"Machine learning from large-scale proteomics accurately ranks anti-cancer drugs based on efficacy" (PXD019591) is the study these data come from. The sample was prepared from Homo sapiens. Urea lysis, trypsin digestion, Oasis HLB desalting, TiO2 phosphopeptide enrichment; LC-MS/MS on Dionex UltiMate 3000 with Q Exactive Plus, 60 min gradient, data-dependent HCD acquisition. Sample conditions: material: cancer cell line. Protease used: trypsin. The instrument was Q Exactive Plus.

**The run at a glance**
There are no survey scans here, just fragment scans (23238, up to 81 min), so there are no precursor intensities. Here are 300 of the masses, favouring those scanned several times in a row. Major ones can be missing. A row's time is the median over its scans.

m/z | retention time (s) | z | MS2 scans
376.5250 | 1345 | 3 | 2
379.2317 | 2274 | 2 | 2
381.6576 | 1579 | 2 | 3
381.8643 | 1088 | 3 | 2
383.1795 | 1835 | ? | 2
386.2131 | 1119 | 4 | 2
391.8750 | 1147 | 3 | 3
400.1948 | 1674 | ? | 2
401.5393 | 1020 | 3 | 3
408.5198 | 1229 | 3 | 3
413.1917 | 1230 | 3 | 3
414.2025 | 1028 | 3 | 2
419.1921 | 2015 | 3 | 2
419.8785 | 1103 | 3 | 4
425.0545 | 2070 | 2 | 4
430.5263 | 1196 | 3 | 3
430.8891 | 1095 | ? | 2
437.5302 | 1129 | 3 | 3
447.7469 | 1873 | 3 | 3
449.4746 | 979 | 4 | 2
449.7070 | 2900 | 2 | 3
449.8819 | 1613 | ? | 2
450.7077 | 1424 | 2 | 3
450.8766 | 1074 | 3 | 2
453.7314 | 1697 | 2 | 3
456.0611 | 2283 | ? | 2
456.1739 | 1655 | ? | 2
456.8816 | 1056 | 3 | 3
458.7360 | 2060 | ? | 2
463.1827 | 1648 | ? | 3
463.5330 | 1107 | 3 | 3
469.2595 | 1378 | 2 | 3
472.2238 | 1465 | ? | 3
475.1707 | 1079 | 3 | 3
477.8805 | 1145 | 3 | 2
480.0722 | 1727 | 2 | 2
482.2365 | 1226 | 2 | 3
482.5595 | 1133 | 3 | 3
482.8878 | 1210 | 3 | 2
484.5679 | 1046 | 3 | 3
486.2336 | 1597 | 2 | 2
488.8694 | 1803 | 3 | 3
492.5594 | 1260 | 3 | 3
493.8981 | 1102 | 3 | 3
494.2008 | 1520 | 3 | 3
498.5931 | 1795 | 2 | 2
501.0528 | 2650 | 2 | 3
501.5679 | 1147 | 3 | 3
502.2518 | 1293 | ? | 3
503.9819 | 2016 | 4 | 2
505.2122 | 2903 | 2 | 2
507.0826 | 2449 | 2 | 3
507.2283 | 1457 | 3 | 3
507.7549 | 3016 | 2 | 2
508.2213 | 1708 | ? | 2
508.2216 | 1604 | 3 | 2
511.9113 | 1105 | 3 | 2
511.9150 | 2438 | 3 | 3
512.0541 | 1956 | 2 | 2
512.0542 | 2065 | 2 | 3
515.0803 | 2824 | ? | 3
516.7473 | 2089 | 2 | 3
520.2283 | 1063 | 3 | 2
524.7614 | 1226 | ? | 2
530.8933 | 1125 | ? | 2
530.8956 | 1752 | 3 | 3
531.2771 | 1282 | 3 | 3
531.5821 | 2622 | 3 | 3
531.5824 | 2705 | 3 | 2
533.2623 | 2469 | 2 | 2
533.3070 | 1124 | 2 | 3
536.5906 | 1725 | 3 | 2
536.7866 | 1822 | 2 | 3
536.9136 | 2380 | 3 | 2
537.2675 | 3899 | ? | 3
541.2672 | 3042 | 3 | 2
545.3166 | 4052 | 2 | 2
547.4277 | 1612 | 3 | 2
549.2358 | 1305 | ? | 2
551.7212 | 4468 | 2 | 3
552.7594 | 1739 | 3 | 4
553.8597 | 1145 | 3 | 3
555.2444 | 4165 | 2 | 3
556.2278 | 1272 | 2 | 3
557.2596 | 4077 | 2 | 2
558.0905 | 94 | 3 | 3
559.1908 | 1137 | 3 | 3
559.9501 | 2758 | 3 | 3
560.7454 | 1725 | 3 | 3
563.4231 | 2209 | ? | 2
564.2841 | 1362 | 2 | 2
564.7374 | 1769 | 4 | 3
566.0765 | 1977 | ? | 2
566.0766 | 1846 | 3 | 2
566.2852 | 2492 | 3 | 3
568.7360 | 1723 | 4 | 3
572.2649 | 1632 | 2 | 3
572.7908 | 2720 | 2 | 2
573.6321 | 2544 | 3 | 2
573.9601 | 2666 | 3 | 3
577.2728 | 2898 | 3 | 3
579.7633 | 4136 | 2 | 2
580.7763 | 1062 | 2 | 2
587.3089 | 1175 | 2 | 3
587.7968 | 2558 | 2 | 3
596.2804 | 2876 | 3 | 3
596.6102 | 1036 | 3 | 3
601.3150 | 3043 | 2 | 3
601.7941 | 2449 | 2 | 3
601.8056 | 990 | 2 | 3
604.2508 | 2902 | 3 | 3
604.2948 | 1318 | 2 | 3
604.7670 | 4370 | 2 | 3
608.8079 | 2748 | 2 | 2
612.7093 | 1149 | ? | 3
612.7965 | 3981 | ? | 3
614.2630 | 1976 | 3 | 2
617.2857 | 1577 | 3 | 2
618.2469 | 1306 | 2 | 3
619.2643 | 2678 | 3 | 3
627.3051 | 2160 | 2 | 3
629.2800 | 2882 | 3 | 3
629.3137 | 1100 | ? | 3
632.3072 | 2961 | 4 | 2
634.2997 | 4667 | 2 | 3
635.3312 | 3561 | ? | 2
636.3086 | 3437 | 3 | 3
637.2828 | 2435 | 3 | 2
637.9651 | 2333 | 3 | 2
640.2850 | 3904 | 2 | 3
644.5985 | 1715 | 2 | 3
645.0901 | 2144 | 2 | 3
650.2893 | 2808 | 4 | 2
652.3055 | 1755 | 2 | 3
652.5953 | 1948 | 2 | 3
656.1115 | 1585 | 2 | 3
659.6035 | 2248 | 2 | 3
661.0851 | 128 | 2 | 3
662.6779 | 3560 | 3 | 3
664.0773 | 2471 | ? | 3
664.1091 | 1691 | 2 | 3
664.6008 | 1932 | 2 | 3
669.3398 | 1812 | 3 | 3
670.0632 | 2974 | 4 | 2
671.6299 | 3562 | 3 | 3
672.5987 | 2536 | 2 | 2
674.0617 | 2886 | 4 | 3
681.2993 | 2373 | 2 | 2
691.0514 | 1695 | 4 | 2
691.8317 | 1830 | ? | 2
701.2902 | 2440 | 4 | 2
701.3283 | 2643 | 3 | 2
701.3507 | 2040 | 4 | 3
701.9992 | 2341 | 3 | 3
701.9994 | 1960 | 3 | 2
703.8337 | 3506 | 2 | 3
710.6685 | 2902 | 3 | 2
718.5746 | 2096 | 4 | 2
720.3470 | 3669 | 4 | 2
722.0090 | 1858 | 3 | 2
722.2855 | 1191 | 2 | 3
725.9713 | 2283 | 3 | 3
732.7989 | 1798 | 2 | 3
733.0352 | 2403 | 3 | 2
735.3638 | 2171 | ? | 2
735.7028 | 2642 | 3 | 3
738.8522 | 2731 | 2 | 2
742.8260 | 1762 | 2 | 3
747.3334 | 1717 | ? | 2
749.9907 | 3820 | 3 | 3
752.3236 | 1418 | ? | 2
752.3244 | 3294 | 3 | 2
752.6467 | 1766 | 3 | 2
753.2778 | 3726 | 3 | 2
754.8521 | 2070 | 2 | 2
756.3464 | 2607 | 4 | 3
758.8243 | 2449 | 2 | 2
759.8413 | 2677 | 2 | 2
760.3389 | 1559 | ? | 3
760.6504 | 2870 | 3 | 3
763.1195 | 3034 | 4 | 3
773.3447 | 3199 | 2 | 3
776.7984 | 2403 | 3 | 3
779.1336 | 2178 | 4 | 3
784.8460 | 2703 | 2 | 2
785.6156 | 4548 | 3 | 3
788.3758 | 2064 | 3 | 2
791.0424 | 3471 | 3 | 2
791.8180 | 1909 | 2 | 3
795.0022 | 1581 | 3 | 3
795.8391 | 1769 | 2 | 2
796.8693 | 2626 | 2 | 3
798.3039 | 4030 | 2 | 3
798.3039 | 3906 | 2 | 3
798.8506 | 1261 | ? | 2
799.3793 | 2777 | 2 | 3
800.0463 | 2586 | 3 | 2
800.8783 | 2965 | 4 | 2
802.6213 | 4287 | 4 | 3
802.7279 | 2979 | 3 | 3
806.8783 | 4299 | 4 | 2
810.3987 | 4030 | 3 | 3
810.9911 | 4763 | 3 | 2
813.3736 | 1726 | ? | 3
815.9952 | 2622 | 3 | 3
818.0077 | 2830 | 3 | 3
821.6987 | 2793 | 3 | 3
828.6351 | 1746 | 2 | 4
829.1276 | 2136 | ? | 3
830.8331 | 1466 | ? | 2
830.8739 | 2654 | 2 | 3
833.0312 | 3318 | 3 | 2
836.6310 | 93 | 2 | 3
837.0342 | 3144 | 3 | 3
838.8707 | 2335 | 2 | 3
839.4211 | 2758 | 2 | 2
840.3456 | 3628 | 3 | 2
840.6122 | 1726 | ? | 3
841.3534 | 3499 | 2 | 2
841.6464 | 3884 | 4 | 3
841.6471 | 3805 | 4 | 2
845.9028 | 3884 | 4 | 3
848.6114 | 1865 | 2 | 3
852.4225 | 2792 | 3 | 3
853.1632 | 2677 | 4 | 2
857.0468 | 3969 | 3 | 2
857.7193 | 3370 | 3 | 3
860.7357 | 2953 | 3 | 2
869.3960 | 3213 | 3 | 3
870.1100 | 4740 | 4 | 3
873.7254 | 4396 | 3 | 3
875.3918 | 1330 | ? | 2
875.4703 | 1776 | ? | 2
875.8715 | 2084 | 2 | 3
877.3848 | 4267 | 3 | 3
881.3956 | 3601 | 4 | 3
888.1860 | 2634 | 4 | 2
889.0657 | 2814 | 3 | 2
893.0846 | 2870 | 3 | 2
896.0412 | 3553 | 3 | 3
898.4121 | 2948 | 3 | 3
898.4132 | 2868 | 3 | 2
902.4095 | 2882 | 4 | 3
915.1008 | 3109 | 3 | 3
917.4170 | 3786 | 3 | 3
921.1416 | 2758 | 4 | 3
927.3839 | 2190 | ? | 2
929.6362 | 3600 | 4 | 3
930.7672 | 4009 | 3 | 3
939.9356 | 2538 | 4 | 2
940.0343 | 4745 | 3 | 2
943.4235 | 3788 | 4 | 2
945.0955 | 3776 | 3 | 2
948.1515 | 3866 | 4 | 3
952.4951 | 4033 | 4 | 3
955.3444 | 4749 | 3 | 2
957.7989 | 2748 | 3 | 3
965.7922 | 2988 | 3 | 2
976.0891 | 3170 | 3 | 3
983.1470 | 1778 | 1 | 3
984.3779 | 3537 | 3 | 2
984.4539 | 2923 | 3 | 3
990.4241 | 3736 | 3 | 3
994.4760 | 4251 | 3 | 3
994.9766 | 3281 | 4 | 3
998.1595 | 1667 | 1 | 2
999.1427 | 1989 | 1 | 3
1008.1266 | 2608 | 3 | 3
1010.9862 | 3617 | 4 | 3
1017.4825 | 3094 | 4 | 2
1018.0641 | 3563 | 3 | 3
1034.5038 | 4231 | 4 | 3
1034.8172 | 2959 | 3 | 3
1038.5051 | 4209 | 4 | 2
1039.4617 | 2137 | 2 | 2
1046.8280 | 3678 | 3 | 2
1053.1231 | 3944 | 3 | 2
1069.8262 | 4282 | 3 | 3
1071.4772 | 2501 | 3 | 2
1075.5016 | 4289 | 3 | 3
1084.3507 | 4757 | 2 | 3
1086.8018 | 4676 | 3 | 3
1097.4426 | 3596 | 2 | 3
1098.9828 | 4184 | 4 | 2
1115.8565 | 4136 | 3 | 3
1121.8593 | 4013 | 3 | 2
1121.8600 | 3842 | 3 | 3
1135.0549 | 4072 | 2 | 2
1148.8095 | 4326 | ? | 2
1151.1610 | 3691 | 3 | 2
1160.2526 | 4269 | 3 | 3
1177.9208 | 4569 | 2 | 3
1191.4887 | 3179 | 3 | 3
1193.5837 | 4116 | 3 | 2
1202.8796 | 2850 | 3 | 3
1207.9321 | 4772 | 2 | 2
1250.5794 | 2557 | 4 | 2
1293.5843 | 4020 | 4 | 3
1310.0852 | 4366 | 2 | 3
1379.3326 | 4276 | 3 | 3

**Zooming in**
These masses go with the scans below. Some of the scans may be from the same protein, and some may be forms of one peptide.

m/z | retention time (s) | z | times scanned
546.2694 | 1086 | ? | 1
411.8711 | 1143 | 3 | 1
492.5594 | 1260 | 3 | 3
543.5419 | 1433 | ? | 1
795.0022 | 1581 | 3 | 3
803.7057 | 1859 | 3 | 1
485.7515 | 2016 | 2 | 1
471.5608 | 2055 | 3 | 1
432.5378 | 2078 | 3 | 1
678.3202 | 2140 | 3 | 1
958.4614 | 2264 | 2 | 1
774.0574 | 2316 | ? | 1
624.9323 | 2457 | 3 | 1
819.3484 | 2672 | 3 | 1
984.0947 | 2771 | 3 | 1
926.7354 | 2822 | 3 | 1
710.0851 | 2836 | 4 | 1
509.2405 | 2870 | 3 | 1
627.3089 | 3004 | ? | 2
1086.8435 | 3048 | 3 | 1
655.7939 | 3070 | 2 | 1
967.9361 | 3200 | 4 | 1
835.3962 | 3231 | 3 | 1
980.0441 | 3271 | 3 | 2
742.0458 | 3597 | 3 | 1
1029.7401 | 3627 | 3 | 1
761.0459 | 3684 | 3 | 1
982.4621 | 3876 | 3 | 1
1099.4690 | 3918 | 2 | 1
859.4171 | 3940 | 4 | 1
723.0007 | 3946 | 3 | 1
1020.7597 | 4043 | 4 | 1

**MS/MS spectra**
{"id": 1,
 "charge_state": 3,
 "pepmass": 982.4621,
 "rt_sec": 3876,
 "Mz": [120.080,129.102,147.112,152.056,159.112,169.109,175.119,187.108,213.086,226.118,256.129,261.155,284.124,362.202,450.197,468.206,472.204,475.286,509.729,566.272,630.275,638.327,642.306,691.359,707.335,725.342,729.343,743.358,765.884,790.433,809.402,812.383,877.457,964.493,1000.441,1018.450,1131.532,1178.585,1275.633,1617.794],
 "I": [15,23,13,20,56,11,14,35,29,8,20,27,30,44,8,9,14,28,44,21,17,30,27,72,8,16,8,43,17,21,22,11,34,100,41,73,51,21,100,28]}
Peak labels: 147.112: y1, 261.155: y2, 362.202: y3, 475.286: y4, 691.359: y6, 790.433: y7, 877.457: y8, 964.493: y9, 1178.585: y11, 1275.633: y12, 638.327: y12(2+), 256.129: b3, 472.204: b5, 630.275: b7, 743.358: b8, 1018.450: b11, 1131.532: b12, 129.102: y1-H2O, 765.884: y15-H3PO4(2+), 1617.794: y16-H3PO4, 809.402: y16-H3PO4(2+), 725.342: b8-H2O, 812.383: b9-H2O, 1000.441: b11-H2O, 159.112: internal VS-CO, 187.108: internal VS, 213.086: internal PD, 284.124: internal PGE
Suggested sequence: TPGESSAISMGIVSVS(ph)SPDVSSVSELTNK
Reliability: about even, 55%
Could also be: TPGESSAISMGIVSVSS(ph)PDVSSVSELTNK, about even, 45%
Localization is not certain.
Source protein: E3 ubiquitin-protein ligase HECTD1 (HECTD1, Q9ULT8)

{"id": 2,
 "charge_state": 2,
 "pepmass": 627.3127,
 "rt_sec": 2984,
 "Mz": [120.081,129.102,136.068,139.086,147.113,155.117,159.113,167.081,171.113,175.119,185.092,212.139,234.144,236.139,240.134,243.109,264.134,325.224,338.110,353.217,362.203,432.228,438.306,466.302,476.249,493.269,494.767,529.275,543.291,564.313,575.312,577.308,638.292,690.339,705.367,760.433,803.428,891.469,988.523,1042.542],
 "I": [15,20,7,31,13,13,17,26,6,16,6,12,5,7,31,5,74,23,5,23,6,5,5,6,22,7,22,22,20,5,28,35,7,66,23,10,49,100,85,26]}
Peak labels: 147.113: y1, 234.144: y2, 362.203: y3, 476.249: y4, 575.312: y5, 690.339: y6, 803.428: y7, 171.113: b2, 338.110: b3, 129.102: y1-H2O, 493.269: y9-H3PO4(2+), 1042.542: y10-H3PO4, 240.134: b3-H3PO4, 353.217: b4-H3PO4, 466.302: b5-H3PO4
Suggested sequence: IGS(ph)LIDVNQSK
Reliability: almost certain, 99%
Source protein: Protein mago nashi homolog 2 (MAGOHB, Q96A72) (or a close relative)

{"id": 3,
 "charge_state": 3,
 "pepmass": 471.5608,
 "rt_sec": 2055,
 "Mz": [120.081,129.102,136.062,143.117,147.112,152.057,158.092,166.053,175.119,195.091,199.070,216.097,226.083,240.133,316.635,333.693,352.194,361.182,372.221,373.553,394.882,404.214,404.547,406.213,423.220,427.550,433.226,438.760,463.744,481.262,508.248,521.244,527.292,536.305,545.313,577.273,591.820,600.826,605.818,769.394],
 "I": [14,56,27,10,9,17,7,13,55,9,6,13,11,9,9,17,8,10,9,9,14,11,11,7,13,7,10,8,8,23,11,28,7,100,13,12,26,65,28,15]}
Peak labels: 175.119: y1, 361.182: y3, 508.248: y4, 521.244: y8(2+), 158.092: y1-NH3, 577.273: y5-H3PO4, 536.305: y9-H3PO4(2+), 600.826: y10-H3PO4(2+), 226.083: b2-H2O, 216.097: a2, 120.081: immonium F
Suggested sequence: NEKPRLS(ph)FADR
Reliability: almost certain, 99%
Source protein: Protein kinase C theta type (PRKCQ, Q04759)

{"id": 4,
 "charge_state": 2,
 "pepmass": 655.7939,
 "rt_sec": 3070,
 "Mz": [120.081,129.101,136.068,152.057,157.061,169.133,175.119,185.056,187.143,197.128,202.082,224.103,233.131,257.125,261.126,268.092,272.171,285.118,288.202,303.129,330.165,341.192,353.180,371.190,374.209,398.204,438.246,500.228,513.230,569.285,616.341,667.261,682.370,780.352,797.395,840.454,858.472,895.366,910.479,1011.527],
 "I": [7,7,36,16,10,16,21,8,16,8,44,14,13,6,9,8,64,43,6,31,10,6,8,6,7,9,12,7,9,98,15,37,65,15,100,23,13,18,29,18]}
Peak labels: 175.119: y1, 272.171: y2, 667.261: y5, 780.352: y6, 895.366: y7, 202.082: b2, 303.129: b3, 341.192: y3-H3PO4, 569.285: y5-H3PO4, 682.370: y6-H3PO4, 797.395: y7-H3PO4, 910.479: y8-H3PO4, 1011.527: y9-H3PO4, 185.056: b2-NH3, 285.118: b3-H2O, 398.204: b4-H2O, 513.230: b5-H2O, 330.165: internal TID
Suggested sequence: SNTIDLPMS(ph)PR
Reliability: almost certain, 99%
Source protein: Signal transducer and activator of transcription 3 (STAT3, P40763)

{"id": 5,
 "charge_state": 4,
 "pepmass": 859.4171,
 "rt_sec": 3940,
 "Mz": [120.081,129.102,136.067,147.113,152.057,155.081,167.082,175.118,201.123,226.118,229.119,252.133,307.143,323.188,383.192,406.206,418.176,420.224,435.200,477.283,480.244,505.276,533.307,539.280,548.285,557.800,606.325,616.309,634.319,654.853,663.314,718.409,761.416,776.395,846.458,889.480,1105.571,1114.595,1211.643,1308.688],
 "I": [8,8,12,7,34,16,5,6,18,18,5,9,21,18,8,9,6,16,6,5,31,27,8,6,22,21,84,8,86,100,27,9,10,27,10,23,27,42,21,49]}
Peak labels: 147.113: y1, 307.143: y2, 435.200: y3, 548.285: y4, 663.314: y5, 776.395: y6, 889.480: y7, 1114.595: y9, 557.800: y9(2+), 1211.643: y10, 606.325: y10(2+), 1308.688: y11, 654.853: y11(2+), 229.119: b2, 129.102: y1-H2O, 418.176: y3-NH3, 201.123: a2, 155.081: internal PG, 226.118: internal PQ, 252.133: internal PGP, 383.192: internal PGVE, 406.206: internal PGPPG, 420.224: internal PPPQ, 480.244: internal PPGVE, 505.276: internal PGPPGV, 533.307: internal PPPQL
Suggested sequence: DIS(ph)PEKSELDLGEPGPPGVEPPPQLLDIQC(cam)K
Reliability: more likely than not, 70%
Could also be: DISPEKS(ph)ELDLGEPGPPGVEPPPQLLDIQC(cam)K, less likely, 15%
Localization is not certain.
Source protein: Zinc finger protein 318 (ZNF318, Q5VUA4)

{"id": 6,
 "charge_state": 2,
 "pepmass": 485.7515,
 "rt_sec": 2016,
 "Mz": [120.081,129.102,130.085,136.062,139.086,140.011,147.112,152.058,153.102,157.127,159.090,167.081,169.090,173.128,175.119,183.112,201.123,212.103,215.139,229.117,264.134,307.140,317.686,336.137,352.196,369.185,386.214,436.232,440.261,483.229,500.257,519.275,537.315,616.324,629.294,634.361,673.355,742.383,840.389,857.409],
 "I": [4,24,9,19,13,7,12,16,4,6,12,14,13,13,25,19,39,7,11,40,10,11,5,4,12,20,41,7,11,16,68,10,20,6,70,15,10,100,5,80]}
Peak labels: 175.119: y1, 386.214: y3, 500.257: y4, 629.294: y5, 742.383: y6, 857.409: y7, 229.117: b2, 369.185: y3-NH3, 483.229: y4-NH3, 840.389: y7-NH3, 201.123: a2, 212.103: internal NP
Suggested sequence: IDIENPNR
Reliability: almost certain, 99%
Source protein: 28 kDa heat- and acid-stable phosphoprotein (PDAP1, Q13442)

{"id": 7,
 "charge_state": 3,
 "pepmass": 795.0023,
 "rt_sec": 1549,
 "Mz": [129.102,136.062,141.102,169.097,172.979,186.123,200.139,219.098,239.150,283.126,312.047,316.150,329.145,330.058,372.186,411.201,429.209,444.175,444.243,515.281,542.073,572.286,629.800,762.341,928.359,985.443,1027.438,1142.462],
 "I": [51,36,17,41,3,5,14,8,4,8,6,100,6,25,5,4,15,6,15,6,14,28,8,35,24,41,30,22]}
Peak labels: 219.098: y2, 316.150: y3, 444.243: y4, 515.281: y5, 572.286: y12(2+), 629.800: y13(2+), 186.123: b2, 429.209: b5, 169.097: b2-NH3, 239.150: b3-H2O, 411.201: b5-H2O, 928.359: b10-H3PO4, 1027.438: b11-H3PO4, 1142.462: b12-H3PO4, 985.443: b21-H3PO4(2+), 762.341: precursor-H3PO4(3+), 200.139: internal KA, 329.145: internal GAEA, 372.186: internal DGKA
Suggested sequence: KGAGDGS(ph)DEEVDGKADGAEAKPAE
Reliability: highly likely, 90%
Source protein: Myosin-9 (MYH9, P35579)

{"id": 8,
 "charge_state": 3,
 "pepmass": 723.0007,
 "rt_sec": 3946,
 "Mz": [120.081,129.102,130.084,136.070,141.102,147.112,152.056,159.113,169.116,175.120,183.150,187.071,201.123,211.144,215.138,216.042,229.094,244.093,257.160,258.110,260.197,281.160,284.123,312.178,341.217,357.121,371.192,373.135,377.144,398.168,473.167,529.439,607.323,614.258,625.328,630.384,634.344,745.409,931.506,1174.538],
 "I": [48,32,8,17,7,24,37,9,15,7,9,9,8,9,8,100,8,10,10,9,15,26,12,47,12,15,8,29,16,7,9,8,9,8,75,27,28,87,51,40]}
Peak labels: 147.112: y1, 260.197: y2, 630.384: y5, 745.409: y6, 931.506: y8, 1174.538: y9, 377.144: b3, 129.102: y1-H2O, 130.084: y1-NH3, 371.192: internal QEL, 373.135: internal DQE, 120.081: immonium F, 216.042: immonium Y(ph)
Suggested sequence: FDNVSSTELY(ph)SVDQELLK
Reliability: highly likely, 90%
Source protein: La-related protein 1 (LARP1, Q6PKG0)

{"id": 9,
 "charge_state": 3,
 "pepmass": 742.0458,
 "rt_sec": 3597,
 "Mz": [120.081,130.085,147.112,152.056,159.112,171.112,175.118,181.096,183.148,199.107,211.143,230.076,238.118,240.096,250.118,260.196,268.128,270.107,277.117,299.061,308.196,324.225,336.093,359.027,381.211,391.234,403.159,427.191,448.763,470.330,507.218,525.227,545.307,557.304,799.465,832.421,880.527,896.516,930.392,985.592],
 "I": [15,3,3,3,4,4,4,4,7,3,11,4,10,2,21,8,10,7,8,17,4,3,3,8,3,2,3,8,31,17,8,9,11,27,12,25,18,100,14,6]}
Peak labels: 147.112: y1, 260.196: y2, 470.330: y4, 799.465: y7, 896.516: y8, 448.763: y8(2+), 930.392: b9, 130.085: y1-NH3, 391.234: y7-H2O(2+), 270.107: b3-H2O, 525.227: b6-H3PO4, 832.421: b9-H3PO4, 171.112: internal PT-CO, 181.096: internal PT-H2O, 183.148: internal PL-CO, 199.107: internal PT, 211.143: internal PL, 308.196: internal PPL, 324.225: internal PIL, 336.093: internal PGT(ph), 427.191: internal PSQN
Suggested sequence: ASEPGT(ph)PPLPTSLPSQNPILK
Reliability: more likely than not, 70%
Could also be: AS(ph)EPGTPPLPTSLPSQNPILK, less likely, 15%
Localization is not certain.
Source protein: Serrate RNA effector molecule homolog (SRRT, Q9BXP5)

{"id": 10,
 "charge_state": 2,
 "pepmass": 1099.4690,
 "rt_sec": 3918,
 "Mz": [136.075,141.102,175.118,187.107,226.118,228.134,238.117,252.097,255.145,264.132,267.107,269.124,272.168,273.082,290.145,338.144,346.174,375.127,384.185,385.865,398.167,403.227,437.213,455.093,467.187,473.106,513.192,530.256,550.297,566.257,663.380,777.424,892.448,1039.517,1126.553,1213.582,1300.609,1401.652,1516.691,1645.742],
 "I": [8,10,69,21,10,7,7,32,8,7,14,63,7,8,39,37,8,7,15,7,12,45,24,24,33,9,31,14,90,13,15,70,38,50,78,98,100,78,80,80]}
Peak labels: 175.118: y1, 290.145: y2, 403.227: y3, 550.297: y4, 663.380: y5, 777.424: y6, 892.448: y7, 1039.517: y8, 1126.553: y9, 1213.582: y10, 1300.609: y11, 1401.652: y12, 1516.691: y13, 1645.742: y14, 187.107: b2, 384.185: b4-H3PO4, 228.134: internal NL
Suggested sequence: VSS(ph)QAEDTSSSFDNLFIDR
Reliability: highly likely, 95%
Source protein: DNA-directed RNA polymerase II subunit GRINL1A (POLR2M, P0CAP2)

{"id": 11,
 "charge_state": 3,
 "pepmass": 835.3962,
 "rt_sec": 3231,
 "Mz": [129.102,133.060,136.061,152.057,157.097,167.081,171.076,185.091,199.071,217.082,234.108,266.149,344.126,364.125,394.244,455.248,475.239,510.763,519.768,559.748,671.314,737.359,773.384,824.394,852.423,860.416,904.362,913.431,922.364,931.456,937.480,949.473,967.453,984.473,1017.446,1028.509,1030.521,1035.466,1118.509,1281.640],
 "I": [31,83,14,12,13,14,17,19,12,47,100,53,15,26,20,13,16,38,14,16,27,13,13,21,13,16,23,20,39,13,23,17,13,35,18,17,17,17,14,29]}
Peak labels: 133.060: y1, 234.108: y2, 671.314: y6, 913.431: y8, 984.473: y9, 1281.640: y12, 364.125: b3, 922.364: b8, 1035.466: b9, 217.082: y2-NH3, 967.453: y9-NH3, 167.081: b2-H3PO4, 266.149: b3-H3PO4, 394.244: b4-H3PO4, 737.359: b7-H3PO4, 824.394: b8-H3PO4, 904.362: b8-H2O, 937.480: b9-H3PO4, 1017.446: b9-H2O, 519.768: b10-H3PO4(2+), 559.748: b10-H2O(2+), 157.097: internal SP-CO, 185.091: internal SP, 344.126: internal PMD
Suggested sequence: S(ph)PVKPMDSITSPSIAELHNSVTN
Reliability: almost certain, 99%
Source protein: Zinc finger E-box-binding homeobox 2 (ZEB2, O60315)

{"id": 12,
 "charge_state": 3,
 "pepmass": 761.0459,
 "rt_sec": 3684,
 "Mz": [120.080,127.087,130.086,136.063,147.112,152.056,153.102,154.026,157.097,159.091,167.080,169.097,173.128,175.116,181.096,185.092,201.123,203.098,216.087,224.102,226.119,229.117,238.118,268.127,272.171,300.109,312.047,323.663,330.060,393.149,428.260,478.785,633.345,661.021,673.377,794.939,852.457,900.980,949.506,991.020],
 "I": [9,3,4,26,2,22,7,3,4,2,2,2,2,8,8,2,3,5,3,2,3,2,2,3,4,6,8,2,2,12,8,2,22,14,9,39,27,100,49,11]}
Peak labels: 175.116: y1, 272.171: y2, 478.785: y9(2+), 673.377: y12(2+), 794.939: y15(2+), 852.457: y16(2+), 900.980: y17(2+), 949.506: y18(2+), 991.020: y19-H3PO4(2+), 185.092: b2-H2O, 157.097: internal GV, 173.128: internal IS-CO, 201.123: internal IS, 120.080: immonium F
Suggested sequence: TTT(ph)PPDSGVLFEGLGISTRPR
Reliability: highly likely, 90%
Source protein: E3 ubiquitin-protein ligase Topors (TOPORS, Q9NS56)

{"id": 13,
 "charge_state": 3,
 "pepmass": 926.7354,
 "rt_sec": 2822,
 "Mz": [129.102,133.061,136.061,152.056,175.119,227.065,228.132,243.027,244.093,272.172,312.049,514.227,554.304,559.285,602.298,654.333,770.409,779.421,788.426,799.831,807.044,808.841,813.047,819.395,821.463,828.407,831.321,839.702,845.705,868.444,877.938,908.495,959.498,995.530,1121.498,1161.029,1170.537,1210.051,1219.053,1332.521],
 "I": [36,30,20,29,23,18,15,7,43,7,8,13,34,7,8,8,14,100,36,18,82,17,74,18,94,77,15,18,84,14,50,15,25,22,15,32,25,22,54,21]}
Peak labels: 175.119: y1, 554.304: y4, 821.463: y7, 908.495: y8, 995.530: y9, 845.705: y23(3+), 244.093: b2, 1170.537: y22-H3PO4(2+), 227.065: b2-NH3, 514.227: internal PPFGD
Suggested sequence: DQPPFGDS(ph)DDSVEADKSSPGIHLER
Reliability: about even, 45%
Could also be: DQPPFGDSDDSVEADKS(ph)SPGIHLER, less likely, 20%; DQPPFGDSDDS(ph)VEADKSSPGIHLER, less likely, 20%
Localization is not certain.
Source protein: Mediator of DNA damage checkpoint protein 1 (MDC1, Q14676)

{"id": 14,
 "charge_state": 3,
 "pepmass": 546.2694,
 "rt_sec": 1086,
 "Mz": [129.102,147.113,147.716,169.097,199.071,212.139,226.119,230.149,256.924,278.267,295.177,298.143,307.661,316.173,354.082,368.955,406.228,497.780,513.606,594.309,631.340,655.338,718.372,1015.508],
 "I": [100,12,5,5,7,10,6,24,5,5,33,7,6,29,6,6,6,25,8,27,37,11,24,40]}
Peak labels: 147.113: y1, 406.228: y4, 631.340: y6, 316.173: y6(2+), 718.372: y7, 1015.508: y10, 230.149: b2, 129.102: y1-H2O, 307.661: y6-NH3(2+), 655.338: y13-H3PO4(2+), 212.139: b2-H2O, 513.606: precursor-H3PO4(3+), 169.097: internal PA, 226.119: internal PQ
Suggested sequence: TKS(ph)PKPAESPQSATK
Reliability: highly likely, 90%
Source protein: Zinc finger protein 318 (ZNF318, Q5VUA4)

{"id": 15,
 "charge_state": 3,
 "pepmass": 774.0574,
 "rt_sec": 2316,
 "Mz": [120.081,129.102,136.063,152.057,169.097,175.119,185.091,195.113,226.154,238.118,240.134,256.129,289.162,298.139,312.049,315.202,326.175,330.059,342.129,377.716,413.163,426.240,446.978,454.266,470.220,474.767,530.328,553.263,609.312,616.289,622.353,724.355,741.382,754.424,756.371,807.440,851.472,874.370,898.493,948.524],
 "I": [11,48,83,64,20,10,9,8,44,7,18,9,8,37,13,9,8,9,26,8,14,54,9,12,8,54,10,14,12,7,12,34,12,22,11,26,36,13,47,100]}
Peak labels: 175.119: y1, 754.424: y8, 377.716: y8(2+), 851.472: y9, 426.240: y9(2+), 948.524: y10, 474.767: y10(2+), 807.440: y17(2+), 898.493: y19-H3PO4(2+), 609.312: b6-H3PO4, 169.097: internal PA, 185.091: internal SP, 195.113: internal PP, 226.154: internal PK, 238.118: internal ASP-H2O, 240.134: internal PAA, 256.129: internal ASP, 120.081: immonium F
Suggested sequence: FAAHIS(ph)PAQGSPKPPPAASPGVR
Reliability: highly likely, 90%
Source protein: Transcription factor EB (TFEB, P19484)

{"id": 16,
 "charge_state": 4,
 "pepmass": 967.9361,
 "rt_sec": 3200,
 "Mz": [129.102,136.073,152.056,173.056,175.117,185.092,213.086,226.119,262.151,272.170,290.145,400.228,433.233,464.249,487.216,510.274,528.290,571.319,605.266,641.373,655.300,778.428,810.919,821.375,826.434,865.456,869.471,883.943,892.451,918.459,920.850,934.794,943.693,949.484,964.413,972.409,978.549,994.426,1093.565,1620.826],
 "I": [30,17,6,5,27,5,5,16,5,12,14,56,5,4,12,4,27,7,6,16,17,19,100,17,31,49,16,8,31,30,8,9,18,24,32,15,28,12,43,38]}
Peak labels: 175.117: y1, 400.228: y3, 528.290: y4, 641.373: y5, 778.428: y6, 865.456: y7, 433.233: y7(2+), 978.549: y8, 1093.565: y9, 1620.826: y14, 810.919: y14(2+), 892.451: y15(2+), 949.484: y16(2+), 487.216: b4, 964.413: b25(3+), 510.274: y4-H2O, 883.943: y15-NH3(2+), 226.119: b2-H2O, 655.300: b6-H3PO4, 972.409: b9-H3PO4, 920.850: b16-H2O(2+), 994.426: b18-H3PO4(2+), 185.092: internal PD-CO, 213.086: internal PD
Suggested sequence: KDQDS(ph)VGEMKDEGEETLNYPDTTIDLSHLQPQR
Reliability: highly likely, 85%
Source protein: Ribosome quality control complex subunit NEMF (NEMF, O60524)

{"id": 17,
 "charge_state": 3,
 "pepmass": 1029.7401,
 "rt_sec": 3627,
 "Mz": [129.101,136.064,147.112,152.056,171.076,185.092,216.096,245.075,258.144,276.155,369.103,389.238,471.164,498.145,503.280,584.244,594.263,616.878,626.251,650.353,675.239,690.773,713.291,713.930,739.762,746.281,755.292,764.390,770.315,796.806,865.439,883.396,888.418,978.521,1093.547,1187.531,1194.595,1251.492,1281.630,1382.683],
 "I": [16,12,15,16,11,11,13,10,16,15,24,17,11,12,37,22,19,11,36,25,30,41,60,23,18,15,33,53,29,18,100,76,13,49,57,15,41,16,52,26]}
Peak labels: 147.112: y1, 276.155: y2, 389.238: y3, 503.280: y4, 650.353: y5, 764.390: y6, 865.439: y7, 978.521: y8, 1093.547: y9, 1194.595: y10, 1281.630: y11, 1382.683: y12, 471.164: b4, 584.244: b5, 713.291: b6, 770.315: b7, 883.396: b8, 129.101: y1-H2O, 258.144: y2-H2O, 675.239: b12-H3PO4(2+), 739.762: b13-H3PO4(2+), 216.096: internal TN, 245.075: internal DE
Suggested sequence: M(ox)ADHLEGLS(ph)S(ph)DDEETSTDITNFNLEK
Reliability: almost certain, 99%
Source protein: PAX3- and PAX7-binding protein 1 (PAXBP1, Q9Y5B6)

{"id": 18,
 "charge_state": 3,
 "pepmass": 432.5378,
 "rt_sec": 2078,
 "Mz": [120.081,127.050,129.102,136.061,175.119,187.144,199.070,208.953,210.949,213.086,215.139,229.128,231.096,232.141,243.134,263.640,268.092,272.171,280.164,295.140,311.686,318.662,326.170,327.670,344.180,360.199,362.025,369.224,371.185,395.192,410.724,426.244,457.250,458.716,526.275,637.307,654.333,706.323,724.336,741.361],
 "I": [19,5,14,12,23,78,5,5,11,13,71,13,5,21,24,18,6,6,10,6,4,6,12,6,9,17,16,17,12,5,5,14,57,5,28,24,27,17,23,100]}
Peak labels: 175.119: y1, 232.141: y2, 360.199: y3, 457.250: y4, 229.128: y4(2+), 243.134: b2, 344.180: b3, 526.275: y5-H3PO4, 263.640: y5-H3PO4(2+), 327.670: y6-H3PO4(2+), 741.361: y7-H3PO4, 371.185: y7-H3PO4(2+), 326.170: b3-H2O, 654.333: b6-H2O, 215.139: a2, 213.086: internal ET-H2O, 231.096: internal ET
Suggested sequence: LETLSQS(ph)PQGR
Reliability: almost certain, 99%
Source protein: Poly(rC)-binding protein 1 (PCBP1, Q15365)

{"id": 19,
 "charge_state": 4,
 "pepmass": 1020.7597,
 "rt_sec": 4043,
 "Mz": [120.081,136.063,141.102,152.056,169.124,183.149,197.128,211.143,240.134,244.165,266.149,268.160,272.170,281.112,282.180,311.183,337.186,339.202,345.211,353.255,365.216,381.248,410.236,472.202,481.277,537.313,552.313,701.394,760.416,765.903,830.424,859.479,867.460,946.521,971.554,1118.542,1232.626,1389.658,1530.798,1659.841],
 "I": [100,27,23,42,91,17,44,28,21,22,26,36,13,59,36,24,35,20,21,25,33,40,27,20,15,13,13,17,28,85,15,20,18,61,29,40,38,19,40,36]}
Peak labels: 244.165: y2, 345.211: y3, 760.416: y7, 859.479: y8, 946.521: y9, 1530.798: y15, 765.903: y15(2+), 1118.542: b9, 1389.658: b12-H3PO4, 240.134: internal APA, 266.149: internal PPA, 337.186: internal PAPA, 365.216: internal PAPV, 472.202: internal PSTGE, 120.081: immonium F
Suggested sequence: KAEDLDFWLSTT(ph)PPPAPAPAPAPVPSTGELSVNTVTTPK
Reliability: less likely, 35%
Could also be: KAEDLDFWLS(ph)TTPPPAPAPAPAPVPSTGELSVNTVTTPK, less likely, 15%; KAEDLDFWLST(ph)TPPPAPAPAPAPVPSTGELSVNTVTTPK, less likely, 10%
Localization is not certain.
Source protein: Isoform 5 of AP-3 complex subunit delta-1 (AP3D1, O14617-5), if the peptide is right

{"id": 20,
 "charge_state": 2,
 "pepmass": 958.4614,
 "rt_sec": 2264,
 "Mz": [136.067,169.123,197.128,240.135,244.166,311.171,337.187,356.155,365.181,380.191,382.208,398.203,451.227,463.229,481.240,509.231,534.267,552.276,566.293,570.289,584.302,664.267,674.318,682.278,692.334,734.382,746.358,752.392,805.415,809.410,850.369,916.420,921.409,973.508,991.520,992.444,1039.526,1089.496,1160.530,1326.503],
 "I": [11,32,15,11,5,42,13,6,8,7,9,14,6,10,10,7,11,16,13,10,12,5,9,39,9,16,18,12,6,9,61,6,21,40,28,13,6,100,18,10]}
Peak labels: 244.166: y2, 682.278: y6, 850.369: y8, 921.409: y9, 992.444: y10, 1089.496: y11, 1160.530: y12, 584.302: y6-H3PO4, 664.267: y6-H2O, 752.392: y8-H3PO4, 991.520: y11-H3PO4, 240.135: b3-H2O, 337.187: b4-H2O, 809.410: b9-H2O, 197.128: internal PV, 311.171: internal PVN, 382.208: internal APVN, 398.203: internal PVNS, 570.289: internal PVNSTA
Suggested sequence: VSAPVNSTAPAAPAPSSS(ph)PK
Reliability: about even, 60%
Could also be: VSAPVNSTAPAAPAPSS(ph)SPK, less likely, 20%; VSAPVNSTAPAAPAPS(ph)SSPK, less likely, 5%
Localization is not certain.
Source protein: Zinc finger protein 592 (ZNF592, Q92610)

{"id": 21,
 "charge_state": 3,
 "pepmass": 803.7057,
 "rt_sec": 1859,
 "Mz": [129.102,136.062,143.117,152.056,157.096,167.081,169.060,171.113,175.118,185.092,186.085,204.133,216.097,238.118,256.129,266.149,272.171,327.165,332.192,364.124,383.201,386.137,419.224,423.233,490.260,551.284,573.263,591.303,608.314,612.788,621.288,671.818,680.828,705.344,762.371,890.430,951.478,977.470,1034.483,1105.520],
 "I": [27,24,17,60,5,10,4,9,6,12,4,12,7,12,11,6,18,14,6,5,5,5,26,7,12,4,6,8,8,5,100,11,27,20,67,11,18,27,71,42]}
Peak labels: 204.133: y2, 332.192: y3, 419.224: y4, 490.260: y5, 591.303: y6, 705.344: y7, 762.371: y8, 890.430: y9, 977.470: y10, 1034.483: y11, 1105.520: y12, 680.828: y15(2+), 186.085: b2, 129.102: y1-H2O, 671.818: y15-H2O(2+), 169.060: b2-NH3, 383.201: b4-H3PO4, 608.314: b7-H3PO4, 951.478: b10-H3PO4, 157.096: internal PS-CO, 167.081: internal PS-H2O, 185.092: internal PS, 216.097: internal SQ, 238.118: internal PSA-H2O, 256.129: internal PSA, 327.165: internal PSAA
Suggested sequence: GQKS(ph)PGALETPSAAGSQGNTASQGK
Reliability: highly likely, 90%
Could also be: GQKSPGALET(ph)PSAAGSQGNTASQGK, less likely, 5%
Localization is not certain.
Source protein: PALM2-AKAP2 fusion protein (PALM2AKAP2, Q9Y2D5)

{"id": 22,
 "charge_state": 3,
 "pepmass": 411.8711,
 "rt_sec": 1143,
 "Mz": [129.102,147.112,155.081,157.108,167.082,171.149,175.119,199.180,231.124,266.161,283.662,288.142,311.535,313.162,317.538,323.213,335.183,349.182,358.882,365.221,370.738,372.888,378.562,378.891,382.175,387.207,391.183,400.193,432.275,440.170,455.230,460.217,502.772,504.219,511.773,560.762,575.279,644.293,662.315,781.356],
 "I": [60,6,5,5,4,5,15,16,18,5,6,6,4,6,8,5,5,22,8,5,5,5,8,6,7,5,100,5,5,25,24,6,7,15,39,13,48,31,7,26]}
Peak labels: 175.119: y1, 349.182: y3, 575.279: y5, 288.142: y5(2+), 440.170: y7(2+), 504.219: y8(2+), 560.762: y9(2+), 157.108: y1-H2O, 460.217: y4-H2O, 644.293: y6-H3PO4, 781.356: y7-H3PO4, 391.183: y7-H3PO4(2+), 455.230: y8-H3PO4(2+), 511.773: y9-H3PO4(2+), 199.180: a2, 266.161: internal KH
Suggested sequence: ILKHS(ph)PESSR
Reliability: almost certain, 99%
Source protein: Golgi-associated plant pathogenesis-related protein 1 (GLIPR2, Q9H4G4)

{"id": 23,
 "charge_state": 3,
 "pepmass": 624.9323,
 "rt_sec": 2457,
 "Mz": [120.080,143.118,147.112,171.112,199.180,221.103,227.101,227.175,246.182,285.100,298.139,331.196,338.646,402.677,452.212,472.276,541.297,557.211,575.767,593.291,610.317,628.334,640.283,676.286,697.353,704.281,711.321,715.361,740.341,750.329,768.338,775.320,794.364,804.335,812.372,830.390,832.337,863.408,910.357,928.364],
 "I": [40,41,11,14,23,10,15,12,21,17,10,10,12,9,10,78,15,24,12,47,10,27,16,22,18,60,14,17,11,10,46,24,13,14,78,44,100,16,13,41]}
Peak labels: 147.112: y1, 246.182: y2, 472.276: y4, 928.364: y8, 285.100: b2, 557.211: b6, 704.281: b7, 775.320: b8, 832.337: b9, 541.297: y5-H3PO4, 628.334: y6-H3PO4, 715.361: y7-H3PO4, 830.390: y8-H3PO4, 910.357: y8-H2O, 221.103: b2-CH4SO, 640.283: b7-CH4SO, 711.321: b8-CH4SO, 768.338: b9-CH4SO, 676.286: a7, 143.118: internal GI-CO, 171.112: internal GI, 227.101: internal PE, 120.080: immonium F
Suggested sequence: M(ox)HGGTGFAGIDSSS(ph)PEVK
Reliability: highly likely, 90%
Could also be: M(ox)HGGTGFAGIDSS(ph)SPEVK, less likely, 5%
Localization is not certain.
Source protein: Poly(rC)-binding protein 1 (PCBP1, Q15365)

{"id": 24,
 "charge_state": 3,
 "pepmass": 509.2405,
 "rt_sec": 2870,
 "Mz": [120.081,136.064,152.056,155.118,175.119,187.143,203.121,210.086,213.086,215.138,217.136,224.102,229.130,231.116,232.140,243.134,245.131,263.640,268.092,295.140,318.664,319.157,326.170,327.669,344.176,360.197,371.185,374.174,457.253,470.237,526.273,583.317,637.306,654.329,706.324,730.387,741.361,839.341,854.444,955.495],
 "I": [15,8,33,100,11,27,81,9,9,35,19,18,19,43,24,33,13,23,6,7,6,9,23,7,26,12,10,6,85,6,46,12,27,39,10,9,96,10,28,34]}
Relative to scan 18, this peptide measures about 230.11 Da heavier. Recurring here: scan 18's y1, y2, y3, y4 and y4(2+).
Peak labels: 175.119: y1, 232.140: y2, 360.197: y3, 457.253: y4, 229.130: y4(2+), 839.341: y7, 231.116: b2, 526.273: y5-H3PO4, 263.640: y5-H3PO4(2+), 654.329: y6-H3PO4, 327.669: y6-H3PO4(2+), 741.361: y7-H3PO4, 371.185: y7-H3PO4(2+), 854.444: y8-H3PO4, 955.495: y9-H3PO4, 203.121: a2, 187.143: internal TL-CO, 215.138: internal TL, 217.136: internal ML-CO, 243.134: internal LE, 245.131: internal ML, 374.174: internal MLE
Suggested sequence: VMLETLSQS(ph)PQGR
Reliability: almost certain, 99%
Source protein: Poly(rC)-binding protein 1 (PCBP1, Q15365)

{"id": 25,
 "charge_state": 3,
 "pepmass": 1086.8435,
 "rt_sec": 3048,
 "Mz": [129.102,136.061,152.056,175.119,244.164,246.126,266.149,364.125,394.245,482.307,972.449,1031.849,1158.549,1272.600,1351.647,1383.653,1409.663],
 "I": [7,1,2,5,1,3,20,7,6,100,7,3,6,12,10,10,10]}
Peak labels: 175.119: y1, 482.307: y4, 972.449: y8, 1158.549: y10, 1272.600: y11, 1409.663: y12, 364.125: b3, 266.149: b3-H3PO4, 394.245: b4-H3PO4
Suggested sequence: S(ph)PVKPM(ox)DSITSPSIAELHNSVTNC(cam)DPPLR
Reliability: highly likely, 90%
Source protein: Zinc finger E-box-binding homeobox 2 (ZEB2, O60315)

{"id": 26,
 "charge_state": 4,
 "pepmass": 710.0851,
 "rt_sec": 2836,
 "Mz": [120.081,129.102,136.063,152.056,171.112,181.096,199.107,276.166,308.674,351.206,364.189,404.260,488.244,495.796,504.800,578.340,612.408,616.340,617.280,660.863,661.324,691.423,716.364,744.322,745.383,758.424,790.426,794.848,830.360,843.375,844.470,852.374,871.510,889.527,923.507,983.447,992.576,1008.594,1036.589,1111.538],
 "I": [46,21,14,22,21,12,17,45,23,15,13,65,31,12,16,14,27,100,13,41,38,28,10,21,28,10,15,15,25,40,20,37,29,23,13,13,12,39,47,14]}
Peak labels: nothing assigned
Suggested sequence: no peptide assigned

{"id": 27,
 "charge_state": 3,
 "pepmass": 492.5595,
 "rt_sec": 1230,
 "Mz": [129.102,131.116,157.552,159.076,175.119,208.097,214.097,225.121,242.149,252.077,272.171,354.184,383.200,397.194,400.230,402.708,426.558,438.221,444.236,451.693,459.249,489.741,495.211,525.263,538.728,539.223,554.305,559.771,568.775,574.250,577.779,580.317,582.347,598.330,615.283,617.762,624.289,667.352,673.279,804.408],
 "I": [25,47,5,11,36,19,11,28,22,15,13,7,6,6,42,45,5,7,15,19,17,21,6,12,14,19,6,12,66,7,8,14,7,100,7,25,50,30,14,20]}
Peak labels: 175.119: y1, 400.230: y3, 598.330: y5, 451.693: y7(2+), 495.211: y8(2+), 574.250: y10(2+), 617.762: y11(2+), 242.149: b2, 538.728: b10(2+), 383.200: y3-NH3, 580.317: y5-H2O, 667.352: y6-H3PO4, 804.408: y7-H3PO4, 402.708: y7-H3PO4(2+), 525.263: y10-H3PO4(2+), 568.775: y11-H3PO4(2+), 673.279: y12-NH3(2+), 225.121: b2-NH3, 489.741: b10-H3PO4(2+), 159.076: internal SA
Suggested sequence: LQSASSHS(ph)PTPQR
Reliability: almost certain, 99%
Source protein: Dynamin-2 (DNM2, P50570)

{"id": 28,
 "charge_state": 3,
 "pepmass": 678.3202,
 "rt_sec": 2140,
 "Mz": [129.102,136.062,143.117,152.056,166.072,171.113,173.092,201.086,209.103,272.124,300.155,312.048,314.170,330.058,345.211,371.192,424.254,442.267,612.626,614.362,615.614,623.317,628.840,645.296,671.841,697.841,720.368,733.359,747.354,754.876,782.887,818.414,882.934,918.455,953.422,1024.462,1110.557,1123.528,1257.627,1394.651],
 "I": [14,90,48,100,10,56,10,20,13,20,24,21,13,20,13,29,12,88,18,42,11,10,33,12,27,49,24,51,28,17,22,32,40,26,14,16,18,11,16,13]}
Peak labels: 345.211: y3, 442.267: y4, 645.296: y17(3+), 171.113: b2, 300.155: b3, 371.192: b4, 129.102: y1-H2O, 424.254: y4-H2O, 1110.557: y10-H3PO4, 1257.627: y11-H3PO4, 697.841: y12-H3PO4(2+), 733.359: y13-H3PO4(2+), 782.887: y14-H3PO4(2+), 818.414: y15-H3PO4(2+), 882.934: y16-H3PO4(2+), 918.455: y17-H3PO4(2+), 747.354: b14-H3PO4(2+), 143.117: a2, 173.092: internal AE-CO, 201.086: internal AE, 209.103: internal AH, 272.124: internal AEA
Suggested sequence: VAEAVAHFEAQRDS(ph)PPTK
Reliability: almost certain, 99%
Source protein: F-box only protein 46 (FBXO46, Q6PJ61)

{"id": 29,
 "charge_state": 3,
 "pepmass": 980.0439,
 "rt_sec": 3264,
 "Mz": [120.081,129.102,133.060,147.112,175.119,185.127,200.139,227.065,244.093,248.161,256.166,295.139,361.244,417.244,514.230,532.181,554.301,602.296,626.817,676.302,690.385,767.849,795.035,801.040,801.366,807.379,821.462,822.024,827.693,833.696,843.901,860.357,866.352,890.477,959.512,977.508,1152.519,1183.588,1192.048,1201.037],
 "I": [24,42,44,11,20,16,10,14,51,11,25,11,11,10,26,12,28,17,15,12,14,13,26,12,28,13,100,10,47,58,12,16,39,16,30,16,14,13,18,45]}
Peak labels: 175.119: y1, 417.244: y3, 554.301: y4, 821.462: y7, 602.296: y10(2+), 244.093: b2, 890.477: y8-H3PO4, 977.508: y9-H3PO4, 843.901: y15-H3PO4(2+), 227.065: b2-NH3, 514.230: internal PPFGD, 120.081: immonium F
Suggested sequence: DQPPFGDS(ph)DDS(ph)VEADKSS(ph)PGIHLER
Reliability: highly likely, 85%
Source protein: Mediator of DNA damage checkpoint protein 1 (MDC1, Q14676)

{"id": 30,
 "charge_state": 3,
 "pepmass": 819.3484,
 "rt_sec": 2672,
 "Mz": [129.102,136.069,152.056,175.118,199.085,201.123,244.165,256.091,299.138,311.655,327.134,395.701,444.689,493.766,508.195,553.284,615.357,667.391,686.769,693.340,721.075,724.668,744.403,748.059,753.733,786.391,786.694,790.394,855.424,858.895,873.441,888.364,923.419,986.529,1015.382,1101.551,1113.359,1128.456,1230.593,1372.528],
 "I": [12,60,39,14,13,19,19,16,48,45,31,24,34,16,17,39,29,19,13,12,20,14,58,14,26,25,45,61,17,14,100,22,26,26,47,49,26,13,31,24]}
Peak labels: 244.165: y2, 615.357: y5, 744.403: y6, 873.441: y7, 986.529: y8, 493.766: y8(2+), 1101.551: y9, 1230.593: y10, 858.895: y14(2+), 923.419: y15(2+), 1113.359: b9, 129.102: y1-H2O, 855.424: y7-H2O, 256.091: b3-H3PO4, 1015.382: b9-H3PO4, 508.195: b9-H3PO4(2+), 1372.528: b12-H3PO4, 686.769: b12-H3PO4(2+), 786.694: precursor-H3PO4(3+)
Suggested sequence: ADS(ph)EKEEEDIEDIEENTRPK
Reliability: almost certain, 99%
Source protein: WASH complex subunit 2A (WASHC2A, Q641Q2) (or a close relative)

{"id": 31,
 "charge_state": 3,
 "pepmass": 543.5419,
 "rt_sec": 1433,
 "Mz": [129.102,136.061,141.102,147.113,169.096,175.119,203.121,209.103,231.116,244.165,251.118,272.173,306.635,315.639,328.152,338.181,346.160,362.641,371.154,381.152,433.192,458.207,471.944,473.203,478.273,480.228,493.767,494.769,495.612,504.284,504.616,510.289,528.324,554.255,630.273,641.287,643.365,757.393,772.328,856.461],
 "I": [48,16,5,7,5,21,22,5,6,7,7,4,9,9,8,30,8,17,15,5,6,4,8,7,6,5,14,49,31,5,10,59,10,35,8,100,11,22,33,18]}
Peak labels: 175.119: y1, 338.181: y2, 554.255: y4, 641.287: y5, 772.328: y6, 209.103: b2, 346.160: b3, 433.192: b4, 328.152: b3-H2O, 630.273: b6-H3PO4, 315.639: b6-H3PO4(2+)
Suggested sequence: AHHSS(ph)QEMSSEYR
Reliability: highly likely, 90%
Could also be: AHHS(ph)SQEMSSEYR, less likely, 10%
Localization is not certain.
Source protein: Ethanolamine-phosphate cytidylyltransferase (PCYT2, Q99447)

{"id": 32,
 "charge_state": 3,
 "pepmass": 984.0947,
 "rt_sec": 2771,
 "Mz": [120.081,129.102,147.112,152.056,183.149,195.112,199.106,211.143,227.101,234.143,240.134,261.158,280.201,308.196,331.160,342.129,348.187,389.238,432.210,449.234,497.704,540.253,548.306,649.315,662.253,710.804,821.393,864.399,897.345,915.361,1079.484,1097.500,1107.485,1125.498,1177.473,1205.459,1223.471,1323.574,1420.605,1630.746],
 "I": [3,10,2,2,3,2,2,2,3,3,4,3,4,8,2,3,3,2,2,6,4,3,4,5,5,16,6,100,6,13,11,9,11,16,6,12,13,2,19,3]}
Peak labels: 147.112: y1, 234.143: y2, 348.187: y3, 449.234: y4, 548.306: y5, 821.393: y8, 1079.484: y10, 1420.605: y13, 710.804: y13(2+), 1630.746: y15, 864.399: y16(2+), 662.253: b5, 1223.471: b10, 129.102: y1-H2O, 331.160: y3-NH3, 432.210: y4-NH3, 1177.473: y11-NH3, 915.361: b8-H3PO4, 1125.498: b10-H3PO4, 1205.459: b10-H2O, 183.149: internal PL-CO, 195.112: internal PP, 199.106: internal PE-CO, 211.143: internal PL, 227.101: internal PE, 308.196: internal PLP, 342.129: internal PED, 649.315: internal PPLPED
Suggested sequence: EREC(cam)SPSS(ph)PLPPLPEDEEGSEVTNSK
Reliability: more likely than not, 70%
Could also be: EREC(cam)SPS(ph)SPLPPLPEDEEGSEVTNSK, less likely, 25%
Localization is not certain.
Source protein: Protein lin-37 homolog (LIN37, Q96GY3)

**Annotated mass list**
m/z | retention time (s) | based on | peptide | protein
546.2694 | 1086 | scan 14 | TKS(ph)PKPAESPQSATK | ZNF318
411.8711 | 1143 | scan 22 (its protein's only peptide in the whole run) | ILKHS(ph)PESSR | GLIPR2 (rests on one peptide)
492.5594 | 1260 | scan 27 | LQSASSHS(ph)PTPQR | DNM2
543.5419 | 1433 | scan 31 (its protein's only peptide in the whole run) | AHHSS(ph)QEMSSEYR (site uncertain) | PCYT2 (rests on one peptide)
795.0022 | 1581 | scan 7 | KGAGDGS(ph)DEEVDGKADGAEAKPAE | MYH9
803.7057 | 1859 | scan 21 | GQKS(ph)PGALETPSAAGSQGNTASQGK (site uncertain) | PALM2AKAP2
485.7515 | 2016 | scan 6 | IDIENPNR | PDAP1
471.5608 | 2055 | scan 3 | NEKPRLS(ph)FADR | PRKCQ
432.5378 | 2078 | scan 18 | LETLSQS(ph)PQGR | PCBP1
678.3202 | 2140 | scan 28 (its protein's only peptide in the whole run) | VAEAVAHFEAQRDS(ph)PPTK | FBXO46 (rests on one peptide)
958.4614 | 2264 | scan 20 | VSAPVNSTAPAAPAPSSS(ph)PK (site uncertain) | ZNF592
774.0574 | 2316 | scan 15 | FAAHIS(ph)PAQGSPKPPPAASPGVR | TFEB
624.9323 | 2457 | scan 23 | M(ox)HGGTGFAGIDSSS(ph)PEVK (site uncertain) | PCBP1
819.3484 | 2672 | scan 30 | ADS(ph)EKEEEDIEDIEENTRPK | WASHC2A (or a close relative)
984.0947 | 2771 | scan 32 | EREC(cam)SPSS(ph)PLPPLPEDEEGSEVTNSK (site uncertain) | LIN37
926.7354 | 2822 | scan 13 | DQPPFGDS(ph)DDSVEADKSSPGIHLER (site uncertain) | MDC1
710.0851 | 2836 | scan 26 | unlabelled | -
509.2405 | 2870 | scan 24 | VMLETLSQS(ph)PQGR | PCBP1
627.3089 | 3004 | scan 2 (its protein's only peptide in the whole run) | IGS(ph)LIDVNQSK | MAGOHB (or a close relative) (rests on one peptide)
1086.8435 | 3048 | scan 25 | S(ph)PVKPM(ox)DSITSPSIAELHNSVTNC(cam)DPPLR | ZEB2
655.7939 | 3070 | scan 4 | SNTIDLPMS(ph)PR | STAT3
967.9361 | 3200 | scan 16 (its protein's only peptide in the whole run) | KDQDS(ph)VGEMKDEGEETLNYPDTTIDLSHLQPQR | NEMF (rests on one peptide)
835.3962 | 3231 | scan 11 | S(ph)PVKPMDSITSPSIAELHNSVTN | ZEB2
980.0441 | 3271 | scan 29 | DQPPFGDS(ph)DDS(ph)VEADKSS(ph)PGIHLER | MDC1
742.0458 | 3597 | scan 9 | ASEPGT(ph)PPLPTSLPSQNPILK (site uncertain) | SRRT
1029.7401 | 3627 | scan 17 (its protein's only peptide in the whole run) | M(ox)ADHLEGLS(ph)S(ph)DDEETSTDITNFNLEK | PAXBP1 (rests on one peptide)
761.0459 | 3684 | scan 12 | TTT(ph)PPDSGVLFEGLGISTRPR | TOPORS
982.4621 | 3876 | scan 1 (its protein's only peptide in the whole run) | TPGESSAISMGIVSVS(ph)SPDVSSVSELTNK (site uncertain) | HECTD1 (rests on one peptide)
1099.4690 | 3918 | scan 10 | VSS(ph)QAEDTSSSFDNLFIDR | POLR2M
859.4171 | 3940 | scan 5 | DIS(ph)PEKSELDLGEPGPPGVEPPPQLLDIQC(cam)K (site uncertain) | ZNF318
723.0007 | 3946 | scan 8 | FDNVSSTELY(ph)SVDQELLK | LARP1
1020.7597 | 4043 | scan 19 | KAEDLDFWLSTT(ph)PPPAPAPAPAPVPSTGELSVNTVTTPK (only a guess) | AP3D1, if the peptide is right

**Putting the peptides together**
- Scans 5 and 14: 2 peptides of Zinc finger protein 318 (ZNF318, Q5VUA4). These scans cover residues 1035-1049 and 1711-1741 of its 2279 residues.
- Scans 11 and 25: 2 peptides of Zinc finger E-box-binding homeobox 2 (ZEB2, O60315). These scans cover residues 731-759 of its 1214 residues.
- Scans 18, 23 and 24: 3 peptides of Poly(rC)-binding protein 1 (PCBP1, Q15365). These scans cover residues 165-177 and 251-268 of its 356 residues.